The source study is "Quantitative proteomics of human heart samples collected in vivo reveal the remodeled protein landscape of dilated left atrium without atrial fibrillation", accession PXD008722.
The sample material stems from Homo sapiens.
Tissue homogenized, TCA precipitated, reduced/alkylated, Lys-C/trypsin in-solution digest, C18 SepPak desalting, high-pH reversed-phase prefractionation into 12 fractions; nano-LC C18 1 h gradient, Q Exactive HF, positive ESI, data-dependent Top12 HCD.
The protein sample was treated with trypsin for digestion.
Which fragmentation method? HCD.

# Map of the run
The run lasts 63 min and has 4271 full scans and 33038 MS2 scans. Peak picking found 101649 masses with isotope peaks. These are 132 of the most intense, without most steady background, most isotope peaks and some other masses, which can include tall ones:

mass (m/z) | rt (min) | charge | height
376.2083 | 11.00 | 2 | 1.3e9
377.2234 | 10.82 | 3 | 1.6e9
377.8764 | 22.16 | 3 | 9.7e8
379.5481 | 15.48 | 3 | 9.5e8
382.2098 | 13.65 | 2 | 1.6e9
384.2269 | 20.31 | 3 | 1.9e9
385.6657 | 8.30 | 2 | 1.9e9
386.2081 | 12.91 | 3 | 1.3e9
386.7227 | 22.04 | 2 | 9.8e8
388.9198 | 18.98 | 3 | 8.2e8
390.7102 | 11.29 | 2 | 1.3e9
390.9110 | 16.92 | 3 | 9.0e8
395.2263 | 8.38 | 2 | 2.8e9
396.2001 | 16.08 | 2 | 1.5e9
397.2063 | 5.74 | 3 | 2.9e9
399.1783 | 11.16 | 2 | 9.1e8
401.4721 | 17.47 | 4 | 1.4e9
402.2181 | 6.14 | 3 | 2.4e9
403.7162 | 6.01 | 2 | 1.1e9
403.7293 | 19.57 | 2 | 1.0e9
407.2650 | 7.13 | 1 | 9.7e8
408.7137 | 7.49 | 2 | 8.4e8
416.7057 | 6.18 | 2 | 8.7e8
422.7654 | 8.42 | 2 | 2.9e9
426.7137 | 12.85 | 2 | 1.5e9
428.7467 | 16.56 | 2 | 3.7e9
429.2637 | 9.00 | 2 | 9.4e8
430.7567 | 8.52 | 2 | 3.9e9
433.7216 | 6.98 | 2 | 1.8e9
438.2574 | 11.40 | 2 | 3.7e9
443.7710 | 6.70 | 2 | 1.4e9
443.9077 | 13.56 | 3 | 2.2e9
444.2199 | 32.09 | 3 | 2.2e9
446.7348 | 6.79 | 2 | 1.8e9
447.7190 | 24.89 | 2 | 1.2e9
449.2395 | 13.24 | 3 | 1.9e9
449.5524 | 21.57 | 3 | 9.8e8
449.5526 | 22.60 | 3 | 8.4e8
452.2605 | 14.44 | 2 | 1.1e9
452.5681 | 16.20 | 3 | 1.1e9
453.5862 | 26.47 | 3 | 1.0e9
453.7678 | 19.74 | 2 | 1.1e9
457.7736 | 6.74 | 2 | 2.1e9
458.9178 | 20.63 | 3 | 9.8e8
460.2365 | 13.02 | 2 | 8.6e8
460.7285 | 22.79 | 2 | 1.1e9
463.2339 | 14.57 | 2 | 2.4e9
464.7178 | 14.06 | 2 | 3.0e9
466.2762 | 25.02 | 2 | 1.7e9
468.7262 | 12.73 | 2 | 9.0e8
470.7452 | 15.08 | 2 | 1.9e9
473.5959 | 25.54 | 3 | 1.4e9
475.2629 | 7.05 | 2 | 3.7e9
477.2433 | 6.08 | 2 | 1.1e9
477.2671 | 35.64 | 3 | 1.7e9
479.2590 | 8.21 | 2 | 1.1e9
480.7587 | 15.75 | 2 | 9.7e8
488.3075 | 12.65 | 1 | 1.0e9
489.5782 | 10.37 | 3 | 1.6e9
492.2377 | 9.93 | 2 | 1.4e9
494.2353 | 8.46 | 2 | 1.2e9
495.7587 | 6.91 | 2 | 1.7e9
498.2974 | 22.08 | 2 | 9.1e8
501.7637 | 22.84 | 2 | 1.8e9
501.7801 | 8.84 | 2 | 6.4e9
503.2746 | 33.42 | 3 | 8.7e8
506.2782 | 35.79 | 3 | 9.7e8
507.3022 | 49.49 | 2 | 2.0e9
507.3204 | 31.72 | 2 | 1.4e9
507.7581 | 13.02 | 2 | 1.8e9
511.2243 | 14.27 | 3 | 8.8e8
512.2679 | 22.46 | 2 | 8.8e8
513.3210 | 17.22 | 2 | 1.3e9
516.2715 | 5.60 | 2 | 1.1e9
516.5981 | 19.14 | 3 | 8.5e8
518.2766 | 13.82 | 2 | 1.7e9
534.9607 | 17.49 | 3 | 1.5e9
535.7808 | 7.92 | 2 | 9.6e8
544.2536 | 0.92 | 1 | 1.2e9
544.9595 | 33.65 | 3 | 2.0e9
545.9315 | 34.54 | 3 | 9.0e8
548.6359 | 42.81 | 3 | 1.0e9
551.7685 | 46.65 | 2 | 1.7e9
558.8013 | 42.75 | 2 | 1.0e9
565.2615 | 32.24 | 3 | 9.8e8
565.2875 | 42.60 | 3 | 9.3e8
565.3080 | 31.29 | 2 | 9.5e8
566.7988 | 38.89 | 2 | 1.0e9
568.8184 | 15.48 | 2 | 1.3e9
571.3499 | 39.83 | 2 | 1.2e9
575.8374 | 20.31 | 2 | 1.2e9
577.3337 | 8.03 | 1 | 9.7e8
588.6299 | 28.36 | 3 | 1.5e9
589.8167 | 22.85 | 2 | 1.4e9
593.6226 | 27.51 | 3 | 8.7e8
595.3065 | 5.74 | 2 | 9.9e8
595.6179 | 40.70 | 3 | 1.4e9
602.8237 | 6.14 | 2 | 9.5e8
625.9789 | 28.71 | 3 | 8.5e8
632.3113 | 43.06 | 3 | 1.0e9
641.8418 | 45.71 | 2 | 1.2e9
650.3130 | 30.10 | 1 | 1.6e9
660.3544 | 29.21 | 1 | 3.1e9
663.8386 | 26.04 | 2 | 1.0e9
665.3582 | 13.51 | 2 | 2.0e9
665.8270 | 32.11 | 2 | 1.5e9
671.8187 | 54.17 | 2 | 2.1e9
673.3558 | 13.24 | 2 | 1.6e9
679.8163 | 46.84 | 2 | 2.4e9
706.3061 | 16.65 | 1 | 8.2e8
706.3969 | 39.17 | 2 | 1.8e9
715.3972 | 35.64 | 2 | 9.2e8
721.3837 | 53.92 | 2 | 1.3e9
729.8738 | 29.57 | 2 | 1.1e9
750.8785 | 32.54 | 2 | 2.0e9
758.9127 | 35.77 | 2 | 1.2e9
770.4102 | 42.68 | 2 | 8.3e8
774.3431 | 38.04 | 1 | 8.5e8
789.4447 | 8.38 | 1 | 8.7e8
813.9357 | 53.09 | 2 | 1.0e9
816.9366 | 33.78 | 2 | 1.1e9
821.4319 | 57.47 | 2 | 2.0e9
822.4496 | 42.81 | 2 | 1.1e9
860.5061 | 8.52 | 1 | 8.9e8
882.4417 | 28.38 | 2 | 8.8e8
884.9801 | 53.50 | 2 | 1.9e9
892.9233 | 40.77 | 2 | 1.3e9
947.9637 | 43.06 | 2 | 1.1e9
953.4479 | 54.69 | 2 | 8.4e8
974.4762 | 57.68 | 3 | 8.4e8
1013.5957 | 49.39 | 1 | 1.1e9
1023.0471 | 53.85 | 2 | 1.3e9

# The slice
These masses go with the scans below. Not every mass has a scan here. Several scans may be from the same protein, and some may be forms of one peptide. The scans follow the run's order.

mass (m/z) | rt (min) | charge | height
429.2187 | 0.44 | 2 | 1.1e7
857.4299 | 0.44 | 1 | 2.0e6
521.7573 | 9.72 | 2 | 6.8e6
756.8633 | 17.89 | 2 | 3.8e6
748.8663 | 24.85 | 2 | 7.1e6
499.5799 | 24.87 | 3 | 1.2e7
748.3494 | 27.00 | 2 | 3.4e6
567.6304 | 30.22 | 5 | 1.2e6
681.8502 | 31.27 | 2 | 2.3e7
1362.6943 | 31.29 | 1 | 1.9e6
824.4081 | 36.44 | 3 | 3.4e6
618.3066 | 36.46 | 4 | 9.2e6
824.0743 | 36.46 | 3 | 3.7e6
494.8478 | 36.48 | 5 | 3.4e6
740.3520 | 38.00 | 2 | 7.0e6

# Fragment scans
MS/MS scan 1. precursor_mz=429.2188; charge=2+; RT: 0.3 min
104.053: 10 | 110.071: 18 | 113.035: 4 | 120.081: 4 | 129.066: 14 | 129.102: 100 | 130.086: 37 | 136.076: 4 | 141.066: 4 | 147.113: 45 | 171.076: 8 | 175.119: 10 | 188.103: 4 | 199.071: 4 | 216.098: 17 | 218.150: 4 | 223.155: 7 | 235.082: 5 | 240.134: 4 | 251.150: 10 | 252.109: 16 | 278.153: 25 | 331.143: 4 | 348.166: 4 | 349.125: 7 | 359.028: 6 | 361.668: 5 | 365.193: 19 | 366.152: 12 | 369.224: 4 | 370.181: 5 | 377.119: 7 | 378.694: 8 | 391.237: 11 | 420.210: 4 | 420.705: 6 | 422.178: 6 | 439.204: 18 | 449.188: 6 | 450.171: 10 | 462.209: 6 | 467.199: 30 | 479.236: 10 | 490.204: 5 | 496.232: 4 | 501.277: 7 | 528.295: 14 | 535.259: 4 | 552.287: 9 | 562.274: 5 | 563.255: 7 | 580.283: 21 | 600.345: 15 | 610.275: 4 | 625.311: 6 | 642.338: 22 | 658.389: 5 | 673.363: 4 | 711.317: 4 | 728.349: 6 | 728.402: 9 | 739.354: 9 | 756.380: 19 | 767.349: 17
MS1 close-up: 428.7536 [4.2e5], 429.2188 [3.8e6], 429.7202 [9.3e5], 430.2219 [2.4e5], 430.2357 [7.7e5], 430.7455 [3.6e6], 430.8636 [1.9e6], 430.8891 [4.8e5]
Annotated peaks:
mz,ion
147.11,y1
278.15,y2
391.24,y3
528.30,y4
642.34,y5
756.38,y6
378.69,y6 2+
216.10,b2
467.20,b4
580.28,b5
711.32,b6
129.10,y1-H2O
130.09,y1-NH3
625.31,y5-NH3
739.35,y6-NH3
370.18,y6-NH3 2+
199.07,b2-NH3
449.19,b4-H2O
450.17,b4-NH3
562.27,b5-H2O
563.26,b5-NH3
188.10,a2
439.20,a4
552.29,a5
420.21,prec-H2O 2+
420.71,prec-NH3 2+
223.16,int HI-CO
251.15,int HI
252.11,int NH
365.19,int NHI
366.15,int NNH
479.24,int NNHI
496.23,int NHIM
104.05,imm M
110.07,imm H
Interpretation: TNNHIMK
Estimated probability: 99%

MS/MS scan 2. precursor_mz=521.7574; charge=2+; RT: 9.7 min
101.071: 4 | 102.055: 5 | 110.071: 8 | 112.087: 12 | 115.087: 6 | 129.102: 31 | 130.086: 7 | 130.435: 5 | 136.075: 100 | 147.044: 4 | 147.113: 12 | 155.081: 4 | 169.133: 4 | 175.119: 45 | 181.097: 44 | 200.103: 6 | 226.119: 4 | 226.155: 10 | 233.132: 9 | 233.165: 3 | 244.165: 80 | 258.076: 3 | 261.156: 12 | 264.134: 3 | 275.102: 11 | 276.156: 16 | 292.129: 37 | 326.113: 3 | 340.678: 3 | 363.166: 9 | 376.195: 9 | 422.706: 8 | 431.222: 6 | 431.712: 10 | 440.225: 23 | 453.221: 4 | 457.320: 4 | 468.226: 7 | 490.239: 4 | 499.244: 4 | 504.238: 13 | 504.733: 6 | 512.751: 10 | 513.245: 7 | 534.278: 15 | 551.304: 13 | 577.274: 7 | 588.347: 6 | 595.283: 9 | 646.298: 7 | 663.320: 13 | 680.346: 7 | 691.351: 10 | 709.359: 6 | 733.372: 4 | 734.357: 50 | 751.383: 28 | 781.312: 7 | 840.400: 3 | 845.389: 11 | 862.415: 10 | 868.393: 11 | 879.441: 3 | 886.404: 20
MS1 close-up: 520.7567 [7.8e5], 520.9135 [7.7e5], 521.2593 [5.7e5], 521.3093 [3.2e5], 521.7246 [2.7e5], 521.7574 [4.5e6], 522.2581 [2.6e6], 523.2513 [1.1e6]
Annotated peaks:
mz,ion
175.12,y1
551.30,y4
276.16,y4 2+
680.35,y5
340.68,y5 2+
751.38,y6
376.20,y6 2+
879.44,y7
440.23,y7 2+
292.13,b2
363.17,b3
868.39,b7
534.28,y4-NH3
663.32,y5-NH3
733.37,y6-H2O
734.36,y6-NH3
862.42,y7-NH3
431.22,y7-H2O 2+
431.71,y7-NH3 2+
275.10,b2-NH3
264.13,a2
840.40,a7
512.75,prec-H2O 2+
513.25,prec-NH3 2+
200.10,int QA
101.07,imm Q
102.06,imm E
112.09,imm R-NH3
136.08,imm Y
Interpretation: YQAEGYRR
Estimated probability: 99%

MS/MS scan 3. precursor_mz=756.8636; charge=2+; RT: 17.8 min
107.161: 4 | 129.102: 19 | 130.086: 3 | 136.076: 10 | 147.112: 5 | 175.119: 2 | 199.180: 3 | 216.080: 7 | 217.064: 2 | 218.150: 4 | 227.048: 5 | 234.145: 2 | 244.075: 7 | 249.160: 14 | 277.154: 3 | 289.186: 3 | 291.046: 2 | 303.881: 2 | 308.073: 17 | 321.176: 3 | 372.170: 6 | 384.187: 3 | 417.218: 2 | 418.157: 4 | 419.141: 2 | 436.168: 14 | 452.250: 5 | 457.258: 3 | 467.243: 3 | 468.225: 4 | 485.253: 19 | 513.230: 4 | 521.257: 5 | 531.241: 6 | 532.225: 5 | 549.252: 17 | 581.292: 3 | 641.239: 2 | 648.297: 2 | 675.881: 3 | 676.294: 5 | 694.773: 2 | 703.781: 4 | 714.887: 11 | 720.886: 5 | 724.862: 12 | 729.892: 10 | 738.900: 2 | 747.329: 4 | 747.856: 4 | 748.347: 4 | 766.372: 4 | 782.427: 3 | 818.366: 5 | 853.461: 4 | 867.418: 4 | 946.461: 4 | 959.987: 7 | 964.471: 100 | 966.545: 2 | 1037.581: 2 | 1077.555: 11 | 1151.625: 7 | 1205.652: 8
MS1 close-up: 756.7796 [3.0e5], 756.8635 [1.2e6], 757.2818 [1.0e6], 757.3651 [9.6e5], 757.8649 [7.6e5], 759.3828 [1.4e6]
Annotated peaks:
mz,ion
147.11,y1
218.15,y2
289.19,y3
452.25,y4
581.29,y5
766.37,y7
867.42,y8
964.47,y9
1077.56,y10
1205.65,y11
308.07,b2
436.17,b3
549.25,b4
531.24,b9 2+
129.10,y1-H2O
130.09,y1-NH3
946.46,y9-H2O
244.08,b2-CH4SO
372.17,b3-CH4SO
418.16,b3-H2O
419.14,b3-NH3
485.25,b4-CH4SO
532.23,b4-NH3
521.26,a4
724.86,prec-CH4SO 2+
747.86,prec-H2O 2+
748.35,prec-NH3 2+
384.19,int PTGQ
513.23,int PTGQE
676.29,int PTGQEY
136.08,imm Y
Interpretation: C[Carbamidomethyl]M[Oxidation]KIPTGQEYAAK
Estimated probability: 99%

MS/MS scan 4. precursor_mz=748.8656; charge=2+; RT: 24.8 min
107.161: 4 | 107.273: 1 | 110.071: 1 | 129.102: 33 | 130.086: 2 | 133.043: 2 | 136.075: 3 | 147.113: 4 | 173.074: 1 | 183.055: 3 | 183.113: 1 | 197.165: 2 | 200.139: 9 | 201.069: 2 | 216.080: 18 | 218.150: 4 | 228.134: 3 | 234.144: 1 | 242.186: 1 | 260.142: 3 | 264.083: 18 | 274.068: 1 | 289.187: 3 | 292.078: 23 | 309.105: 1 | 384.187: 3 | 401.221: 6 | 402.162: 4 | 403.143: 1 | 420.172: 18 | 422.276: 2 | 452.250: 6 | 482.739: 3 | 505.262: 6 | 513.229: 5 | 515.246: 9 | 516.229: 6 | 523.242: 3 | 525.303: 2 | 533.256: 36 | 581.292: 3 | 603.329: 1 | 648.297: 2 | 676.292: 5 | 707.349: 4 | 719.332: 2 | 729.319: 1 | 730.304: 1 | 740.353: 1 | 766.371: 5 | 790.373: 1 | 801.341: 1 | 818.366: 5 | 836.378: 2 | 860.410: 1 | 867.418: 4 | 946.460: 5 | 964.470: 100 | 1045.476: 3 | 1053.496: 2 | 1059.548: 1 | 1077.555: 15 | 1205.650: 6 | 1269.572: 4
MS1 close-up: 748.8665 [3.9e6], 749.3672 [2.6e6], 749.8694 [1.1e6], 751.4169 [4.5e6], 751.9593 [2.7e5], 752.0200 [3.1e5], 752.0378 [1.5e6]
Compared with scan 3, this peptide measures about 16.00 Da lighter. The peaks in common include scan 3's y3, y4, y5, y7, y8, y9, y10 and y11. Shifted by that mass, divided by the ion's charge: that scan's b2 to 292.08, b3 to 420.17, b4 to 533.26, b9 2+ to 523.24.
Annotated peaks:
mz,ion
147.11,y1
218.15,y2
289.19,y3
452.25,y4
581.29,y5
766.37,y7
867.42,y8
964.47,y9
482.74,y9 2+
1077.56,y10
1205.65,y11
603.33,y11 2+
292.08,b2
420.17,b3
533.26,b4
1045.48,b9
523.24,b9 2+
129.10,y1-H2O
130.09,y1-NH3
200.14,y2-H2O
946.46,y9-H2O
1059.55,y10-H2O
274.07,b2-H2O
402.16,b3-H2O
403.14,b3-NH3
515.25,b4-H2O
516.23,b4-NH3
133.04,a1
264.08,a2
505.26,a4
740.35,prec-NH3 2+
242.19,int KI
260.14,int MK
384.19,int PTGQ
513.23,int PTGQE
676.29,int PTGQEY
136.08,imm Y
Interpretation: C[Carbamidomethyl]MKIPTGQEYAAK
Estimated probability: 99%

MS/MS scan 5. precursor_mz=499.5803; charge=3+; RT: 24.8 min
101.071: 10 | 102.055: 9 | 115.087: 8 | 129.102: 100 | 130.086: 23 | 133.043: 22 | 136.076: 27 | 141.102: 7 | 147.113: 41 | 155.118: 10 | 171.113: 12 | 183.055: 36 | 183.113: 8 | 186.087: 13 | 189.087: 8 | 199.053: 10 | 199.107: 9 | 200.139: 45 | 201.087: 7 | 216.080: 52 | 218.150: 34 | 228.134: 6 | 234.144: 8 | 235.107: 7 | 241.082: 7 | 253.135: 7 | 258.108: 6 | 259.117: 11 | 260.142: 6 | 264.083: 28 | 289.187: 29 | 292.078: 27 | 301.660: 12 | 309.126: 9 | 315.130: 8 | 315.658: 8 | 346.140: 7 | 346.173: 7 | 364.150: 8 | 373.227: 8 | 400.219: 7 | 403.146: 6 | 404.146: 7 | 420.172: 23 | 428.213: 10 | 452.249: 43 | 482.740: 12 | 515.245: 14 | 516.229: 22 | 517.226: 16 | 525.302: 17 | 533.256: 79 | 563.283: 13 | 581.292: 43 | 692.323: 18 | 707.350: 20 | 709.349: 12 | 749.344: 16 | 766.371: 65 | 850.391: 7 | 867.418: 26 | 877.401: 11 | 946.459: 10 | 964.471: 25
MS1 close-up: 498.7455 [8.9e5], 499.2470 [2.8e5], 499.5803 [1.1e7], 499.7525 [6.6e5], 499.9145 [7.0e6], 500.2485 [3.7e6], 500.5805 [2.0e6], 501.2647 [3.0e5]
Same neutral mass as scan 4, in a different charge state and at about the same time. Recurring here: that scan's y2, y3, y4, y5, y7, y8, y9 and y9 2+.
Annotated peaks:
mz,ion
147.11,y1
218.15,y2
289.19,y3
452.25,y4
581.29,y5
709.35,y6
766.37,y7
867.42,y8
964.47,y9
482.74,y9 2+
292.08,b2
420.17,b3
533.26,b4
315.66,b5 2+
129.10,y1-H2O
130.09,y1-NH3
200.14,y2-H2O
563.28,y5-H2O
692.32,y6-NH3
346.17,y6-H2O 2+
749.34,y7-NH3
850.39,y8-NH3
946.46,y9-H2O
403.15,b3-NH3
515.25,b4-H2O
516.23,b4-NH3
133.04,a1
264.08,a2
171.11,int PT-CO
186.09,int GQ
199.11,int PT
235.11,int YA
258.11,int QE
260.14,int MK
315.13,int GQE
346.14,int EYA-H2O
364.15,int EYA
373.23,int MKI
101.07,imm Q
102.06,imm E
136.08,imm Y
Interpretation: C[Carbamidomethyl]MKIPTGQEYAAK
Estimated probability: 99%

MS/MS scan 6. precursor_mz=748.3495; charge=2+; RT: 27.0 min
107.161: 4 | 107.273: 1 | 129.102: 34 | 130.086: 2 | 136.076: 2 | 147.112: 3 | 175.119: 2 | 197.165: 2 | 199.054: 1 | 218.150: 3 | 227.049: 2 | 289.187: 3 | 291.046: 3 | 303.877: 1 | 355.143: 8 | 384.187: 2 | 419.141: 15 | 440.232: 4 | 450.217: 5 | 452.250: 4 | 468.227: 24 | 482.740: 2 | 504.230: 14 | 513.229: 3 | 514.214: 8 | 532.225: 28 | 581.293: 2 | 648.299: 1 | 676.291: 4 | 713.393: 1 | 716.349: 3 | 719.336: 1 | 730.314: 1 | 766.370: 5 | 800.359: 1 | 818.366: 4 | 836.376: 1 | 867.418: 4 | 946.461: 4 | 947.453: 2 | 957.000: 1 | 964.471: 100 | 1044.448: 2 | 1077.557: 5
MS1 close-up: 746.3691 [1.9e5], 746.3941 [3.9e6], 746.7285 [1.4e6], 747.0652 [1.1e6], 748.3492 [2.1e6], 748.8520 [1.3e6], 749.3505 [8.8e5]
Relative to scan 3, this peptide measures about 17.03 Da lighter. Shared peaks include that scan's y2, y3, y4, y5, y7, y8, y9 and y10. Moved by the same mass: that scan's b2 to 291.05, b3 to 419.14, b4 to 532.23.
Annotated peaks:
mz,ion
147.11,y1
218.15,y2
289.19,y3
452.25,y4
581.29,y5
766.37,y7
867.42,y8
964.47,y9
482.74,y9 2+
1077.56,y10
291.05,b2
419.14,b3
532.23,b4
1044.45,b9
129.10,y1-H2O
130.09,y1-NH3
946.46,y9-H2O
947.45,y9-NH3
227.05,b2-CH4SO
355.14,b3-CH4SO
468.23,b4-CH4SO
514.21,b4-H2O
504.23,a4
716.35,prec-CH4SO 2+
384.19,int PTGQ
513.23,int PTGQE
676.29,int PTGQEY
136.08,imm Y
Interpretation: C[Pyro-carbamidomethyl]M[Oxidation]KIPTGQEYAAK
Estimated probability: 90%

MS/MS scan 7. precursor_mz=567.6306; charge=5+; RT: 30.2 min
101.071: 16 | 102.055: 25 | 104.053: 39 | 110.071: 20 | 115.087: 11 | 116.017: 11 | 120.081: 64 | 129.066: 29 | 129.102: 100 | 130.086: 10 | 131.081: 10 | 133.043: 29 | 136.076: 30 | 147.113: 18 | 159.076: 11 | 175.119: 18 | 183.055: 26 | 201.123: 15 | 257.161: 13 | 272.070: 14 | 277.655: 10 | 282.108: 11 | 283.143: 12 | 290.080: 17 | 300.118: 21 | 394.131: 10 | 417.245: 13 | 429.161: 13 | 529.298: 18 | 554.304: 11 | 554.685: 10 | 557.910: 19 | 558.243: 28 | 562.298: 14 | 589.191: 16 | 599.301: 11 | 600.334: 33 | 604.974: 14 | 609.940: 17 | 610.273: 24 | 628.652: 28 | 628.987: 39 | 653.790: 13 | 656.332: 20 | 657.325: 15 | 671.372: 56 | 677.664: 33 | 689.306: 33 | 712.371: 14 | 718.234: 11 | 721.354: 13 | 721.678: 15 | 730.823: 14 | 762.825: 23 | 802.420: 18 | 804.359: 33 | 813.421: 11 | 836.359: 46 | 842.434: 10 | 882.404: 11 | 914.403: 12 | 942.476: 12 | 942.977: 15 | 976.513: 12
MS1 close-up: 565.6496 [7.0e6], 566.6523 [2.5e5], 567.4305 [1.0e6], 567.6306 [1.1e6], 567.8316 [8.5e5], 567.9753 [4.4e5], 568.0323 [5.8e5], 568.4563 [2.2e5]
Annotated peaks:
mz,ion
147.11,y1
610.27,y9 2+
653.79,y10 2+
689.31,y11 2+
762.83,y12 2+
836.36,y13 2+
557.91,y13 3+
914.40,y15 2+
609.94,y15 3+
290.08,b2
589.19,b5
718.23,b6
129.10,y1-H2O
130.09,y1-NH3
730.82,y12-CH4SO 2+
804.36,y13-CH4SO 2+
882.40,y15-CH4SO 2+
272.07,b2-H2O
102.06,a1
282.11,int PSD-H2O
300.12,int PSD
429.16,int PSDE
104.05,imm M
110.07,imm H
120.08,imm F
133.04,imm C(cam)
136.08,imm Y
558.24,y13 3+ iso1
Interpretation: EC[Carbamidomethyl]PSDEC[Carbamidomethyl]GAGVFM[Oxidation]ASHFDRHYC[Carbamidomethyl]GK selected as M+1
Estimated probability: 90%

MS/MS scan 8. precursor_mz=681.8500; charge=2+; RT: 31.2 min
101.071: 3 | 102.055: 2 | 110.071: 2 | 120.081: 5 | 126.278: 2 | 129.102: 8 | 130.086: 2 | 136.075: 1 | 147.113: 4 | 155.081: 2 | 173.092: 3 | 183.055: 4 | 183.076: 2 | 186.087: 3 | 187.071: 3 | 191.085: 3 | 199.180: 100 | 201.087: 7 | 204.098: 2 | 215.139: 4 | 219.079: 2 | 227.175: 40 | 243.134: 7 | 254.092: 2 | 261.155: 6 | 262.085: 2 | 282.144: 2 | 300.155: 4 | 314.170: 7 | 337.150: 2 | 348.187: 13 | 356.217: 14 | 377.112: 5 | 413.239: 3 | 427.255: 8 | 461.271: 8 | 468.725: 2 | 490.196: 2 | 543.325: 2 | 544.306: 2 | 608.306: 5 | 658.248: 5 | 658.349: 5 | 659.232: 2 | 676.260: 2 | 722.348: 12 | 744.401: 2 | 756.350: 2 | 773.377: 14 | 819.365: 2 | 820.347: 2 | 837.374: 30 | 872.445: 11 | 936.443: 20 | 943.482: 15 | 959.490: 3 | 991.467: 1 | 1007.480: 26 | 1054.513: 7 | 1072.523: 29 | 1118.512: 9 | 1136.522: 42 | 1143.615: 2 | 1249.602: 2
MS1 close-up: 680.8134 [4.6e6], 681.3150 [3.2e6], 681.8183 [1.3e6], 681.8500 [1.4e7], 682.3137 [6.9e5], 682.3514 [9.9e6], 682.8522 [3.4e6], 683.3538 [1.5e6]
Annotated peaks:
mz,ion
147.11,y1
261.16,y2
348.19,y3
461.27,y4
608.31,y5
722.35,y6
837.37,y7
936.44,y8
468.73,y8 2+
1007.48,y9
1136.52,y10
1249.60,y11
227.18,b2
356.22,b3
427.26,b4
129.10,y1-H2O
130.09,y1-NH3
544.31,y5-CH4SO
658.35,y6-CH4SO
773.38,y7-CH4SO
819.37,y7-H2O
820.35,y7-NH3
872.45,y8-CH4SO
943.48,y9-CH4SO
1072.52,y10-CH4SO
1118.51,y10-H2O
199.18,a2
173.09,int EA-CO
183.08,int EA-H2O
201.09,int EA
215.14,int IE-CO
243.13,int IE
262.09,int NM[Oxidation]
282.14,int EAV-H2O
300.16,int EAV
314.17,int IEA
377.11,int DNM[Oxidation]
413.24,int IEAV
490.20,int DNM[Oxidation]L
102.06,imm E
Interpretation: LIEAVDNM[Oxidation]LSNK
Estimated probability: 99%

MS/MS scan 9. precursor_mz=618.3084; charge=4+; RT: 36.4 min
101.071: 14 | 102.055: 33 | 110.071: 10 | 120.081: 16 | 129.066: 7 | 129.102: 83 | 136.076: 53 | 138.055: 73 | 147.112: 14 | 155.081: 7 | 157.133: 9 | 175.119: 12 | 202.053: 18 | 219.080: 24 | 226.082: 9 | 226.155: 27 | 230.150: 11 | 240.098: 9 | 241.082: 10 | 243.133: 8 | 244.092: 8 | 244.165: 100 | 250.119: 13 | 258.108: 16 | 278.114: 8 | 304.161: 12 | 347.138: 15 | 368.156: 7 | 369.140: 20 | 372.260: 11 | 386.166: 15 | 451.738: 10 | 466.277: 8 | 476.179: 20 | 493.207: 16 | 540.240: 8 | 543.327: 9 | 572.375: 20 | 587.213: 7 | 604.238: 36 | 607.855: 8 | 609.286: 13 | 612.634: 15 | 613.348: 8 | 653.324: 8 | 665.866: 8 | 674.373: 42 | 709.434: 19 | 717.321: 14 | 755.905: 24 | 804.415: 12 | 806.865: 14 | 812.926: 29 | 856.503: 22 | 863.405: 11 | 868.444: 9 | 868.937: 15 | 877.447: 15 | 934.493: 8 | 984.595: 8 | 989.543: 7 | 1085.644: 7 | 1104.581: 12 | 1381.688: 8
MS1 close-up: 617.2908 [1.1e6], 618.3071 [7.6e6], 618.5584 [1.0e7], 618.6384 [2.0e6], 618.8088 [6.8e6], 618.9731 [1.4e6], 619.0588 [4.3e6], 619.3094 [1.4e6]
Annotated peaks:
mz,ion
147.11,y1
244.17,y2
372.26,y3
572.38,y5
709.43,y6
856.50,y7
984.60,y8
1085.64,y9
543.33,y9 2+
674.37,y11 2+
755.91,y12 2+
812.93,y13 2+
877.45,y14 2+
219.08,b2
347.14,b3
476.18,b4
604.24,b5
717.32,b6
129.10,y1-H2O
226.16,y2-H2O
607.86,y10-H2O 2+
665.87,y11-NH3 2+
804.42,y13-NH3 2+
868.44,y14-H2O 2+
868.94,y14-NH3 2+
155.08,b2-CH4SO
540.24,b5-CH4SO
587.21,b5-NH3
653.32,b6-CH4SO
226.08,int EN-H2O
230.15,int TK
240.10,int QE-H2O
243.13,int LE
244.09,int EN
250.12,int NY-CO
258.11,int QE
278.11,int NY
368.16,int QEQ-H2O
386.17,int QEQ
466.28,int HSLK
101.07,imm Q
102.06,imm E
110.07,imm H
120.08,imm F
136.08,imm Y
Interpretation: AM[Oxidation]QEQLENYDFTKFHSLKPK
Estimated probability: 99%

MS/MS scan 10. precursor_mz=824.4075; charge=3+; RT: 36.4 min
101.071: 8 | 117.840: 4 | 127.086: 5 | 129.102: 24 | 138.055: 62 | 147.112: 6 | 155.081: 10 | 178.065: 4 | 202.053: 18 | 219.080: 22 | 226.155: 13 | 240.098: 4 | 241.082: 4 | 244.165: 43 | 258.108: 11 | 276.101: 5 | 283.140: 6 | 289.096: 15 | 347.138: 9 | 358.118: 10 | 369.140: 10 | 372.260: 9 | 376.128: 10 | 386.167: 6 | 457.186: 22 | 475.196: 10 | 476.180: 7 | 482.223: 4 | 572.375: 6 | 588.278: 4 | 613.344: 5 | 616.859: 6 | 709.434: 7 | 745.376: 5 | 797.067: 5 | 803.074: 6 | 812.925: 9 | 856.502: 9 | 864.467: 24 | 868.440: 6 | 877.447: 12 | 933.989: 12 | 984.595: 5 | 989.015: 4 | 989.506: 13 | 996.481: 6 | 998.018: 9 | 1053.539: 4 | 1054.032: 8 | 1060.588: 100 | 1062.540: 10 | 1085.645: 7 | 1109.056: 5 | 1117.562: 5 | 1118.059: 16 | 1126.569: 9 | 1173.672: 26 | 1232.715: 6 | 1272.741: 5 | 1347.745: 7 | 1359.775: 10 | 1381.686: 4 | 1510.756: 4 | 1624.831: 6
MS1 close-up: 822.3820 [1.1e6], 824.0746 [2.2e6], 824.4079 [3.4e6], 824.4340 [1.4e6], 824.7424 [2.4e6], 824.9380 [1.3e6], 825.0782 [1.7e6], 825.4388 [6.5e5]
Annotated peaks:
mz,ion
147.11,y1
244.17,y2
372.26,y3
572.38,y5
709.43,y6
856.50,y7
984.60,y8
1085.65,y9
1232.72,y10
616.86,y10 2+
1347.75,y11
1624.83,y13
812.93,y13 2+
877.45,y14 2+
933.99,y15 2+
998.02,y16 2+
1062.54,y17 2+
1126.57,y18 2+
219.08,b2
347.14,b3
476.18,b4
129.10,y1-H2O
226.16,y2-H2O
868.44,y14-H2O 2+
989.02,y16-H2O 2+
989.51,y16-NH3 2+
1053.54,y17-H2O 2+
1054.03,y17-NH3 2+
1117.56,y18-H2O 2+
1118.06,y18-NH3 2+
155.08,b2-CH4SO
283.14,b3-CH4SO
386.17,int QEQ
101.07,imm Q
Interpretation: AM[Oxidation]QEQLENYDFTKFHSLKPK selected as M+1
Estimated probability: 99%

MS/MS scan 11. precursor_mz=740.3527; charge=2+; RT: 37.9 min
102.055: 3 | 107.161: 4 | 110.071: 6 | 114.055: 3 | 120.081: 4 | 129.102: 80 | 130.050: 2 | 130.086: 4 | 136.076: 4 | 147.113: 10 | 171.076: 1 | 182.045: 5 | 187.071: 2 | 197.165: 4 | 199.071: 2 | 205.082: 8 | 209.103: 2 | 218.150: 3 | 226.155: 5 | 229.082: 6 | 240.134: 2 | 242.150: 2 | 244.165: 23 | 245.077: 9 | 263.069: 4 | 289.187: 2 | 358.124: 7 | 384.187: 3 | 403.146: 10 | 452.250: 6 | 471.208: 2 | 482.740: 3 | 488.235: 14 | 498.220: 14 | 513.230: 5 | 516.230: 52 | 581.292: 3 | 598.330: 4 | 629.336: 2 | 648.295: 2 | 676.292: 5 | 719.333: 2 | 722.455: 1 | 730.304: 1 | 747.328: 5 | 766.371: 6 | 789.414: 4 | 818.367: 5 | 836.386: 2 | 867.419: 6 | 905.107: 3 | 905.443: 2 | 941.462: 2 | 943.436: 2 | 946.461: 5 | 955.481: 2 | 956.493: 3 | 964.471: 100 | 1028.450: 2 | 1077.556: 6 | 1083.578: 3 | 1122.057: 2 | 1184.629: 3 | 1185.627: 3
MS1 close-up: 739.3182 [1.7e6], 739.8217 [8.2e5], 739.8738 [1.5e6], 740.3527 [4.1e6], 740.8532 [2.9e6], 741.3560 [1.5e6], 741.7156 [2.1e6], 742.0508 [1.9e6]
Relative to scan 6, the neutral mass is about 15.99 Da lighter. The peaks in common include that scan's y3, y4, y5, y7, y8, y9, y9 2+ and y10. Moved by the same mass: scan 6's b3 to 403.15, b4 to 516.23, b9 to 1028.45.
Annotated peaks:
mz,ion
147.11,y1
218.15,y2
289.19,y3
452.25,y4
581.29,y5
766.37,y7
867.42,y8
964.47,y9
482.74,y9 2+
1077.56,y10
403.15,b3
516.23,b4
1028.45,b9
129.10,y1-H2O
130.09,y1-NH3
946.46,y9-H2O
498.22,b4-H2O
488.24,a4
384.19,int PTGQ
513.23,int PTGQE
676.29,int PTGQEY
102.06,imm E
136.08,imm Y
Interpretation: C[Pyro-carbamidomethyl]MKIPTGQEYAAK
Estimated probability: 70%

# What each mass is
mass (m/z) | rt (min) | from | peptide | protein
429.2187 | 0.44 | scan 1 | TNNHIMK | SERPIND1
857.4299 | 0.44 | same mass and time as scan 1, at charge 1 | TNNHIMK | SERPIND1
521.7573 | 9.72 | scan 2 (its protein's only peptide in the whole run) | YQAEGYRR | STYXL2 (rests on one peptide)
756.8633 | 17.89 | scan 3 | C[Carbamidomethyl]M[Oxidation]KIPTGQEYAAK | CAMK2D
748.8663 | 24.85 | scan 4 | C[Carbamidomethyl]MKIPTGQEYAAK | CAMK2D
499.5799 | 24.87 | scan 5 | C[Carbamidomethyl]MKIPTGQEYAAK | CAMK2D
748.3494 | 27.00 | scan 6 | C[Pyro-carbamidomethyl]M[Oxidation]KIPTGQEYAAK | CAMK2D
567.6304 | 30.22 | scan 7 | EC[Carbamidomethyl]PSDEC[Carbamidomethyl]GAGVFM[Oxidation]ASHFDRHYC[Carbamidomethyl]GK selected as M+1 | RPS27A
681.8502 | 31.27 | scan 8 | LIEAVDNM[Oxidation]LSNK | EHD4
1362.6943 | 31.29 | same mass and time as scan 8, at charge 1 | LIEAVDNM[Oxidation]LSNK | EHD4
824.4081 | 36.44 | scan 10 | AM[Oxidation]QEQLENYDFTKFHSLKPK selected as M+1 | EHD4
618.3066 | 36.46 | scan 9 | AM[Oxidation]QEQLENYDFTKFHSLKPK | EHD4
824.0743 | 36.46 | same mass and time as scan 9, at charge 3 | AM[Oxidation]QEQLENYDFTKFHSLKPK | EHD4
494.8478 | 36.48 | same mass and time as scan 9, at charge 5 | AM[Oxidation]QEQLENYDFTKFHSLKPK | EHD4
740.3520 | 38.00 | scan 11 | C[Pyro-carbamidomethyl]MKIPTGQEYAAK (uncertain) | CAMK2D, if the peptide is right

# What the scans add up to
- Scans 8, 9 and 10: 2 peptides of EH domain-containing protein 4 (EHD4, Q9H223). These scans cover residues 361-392 of its 541 residues.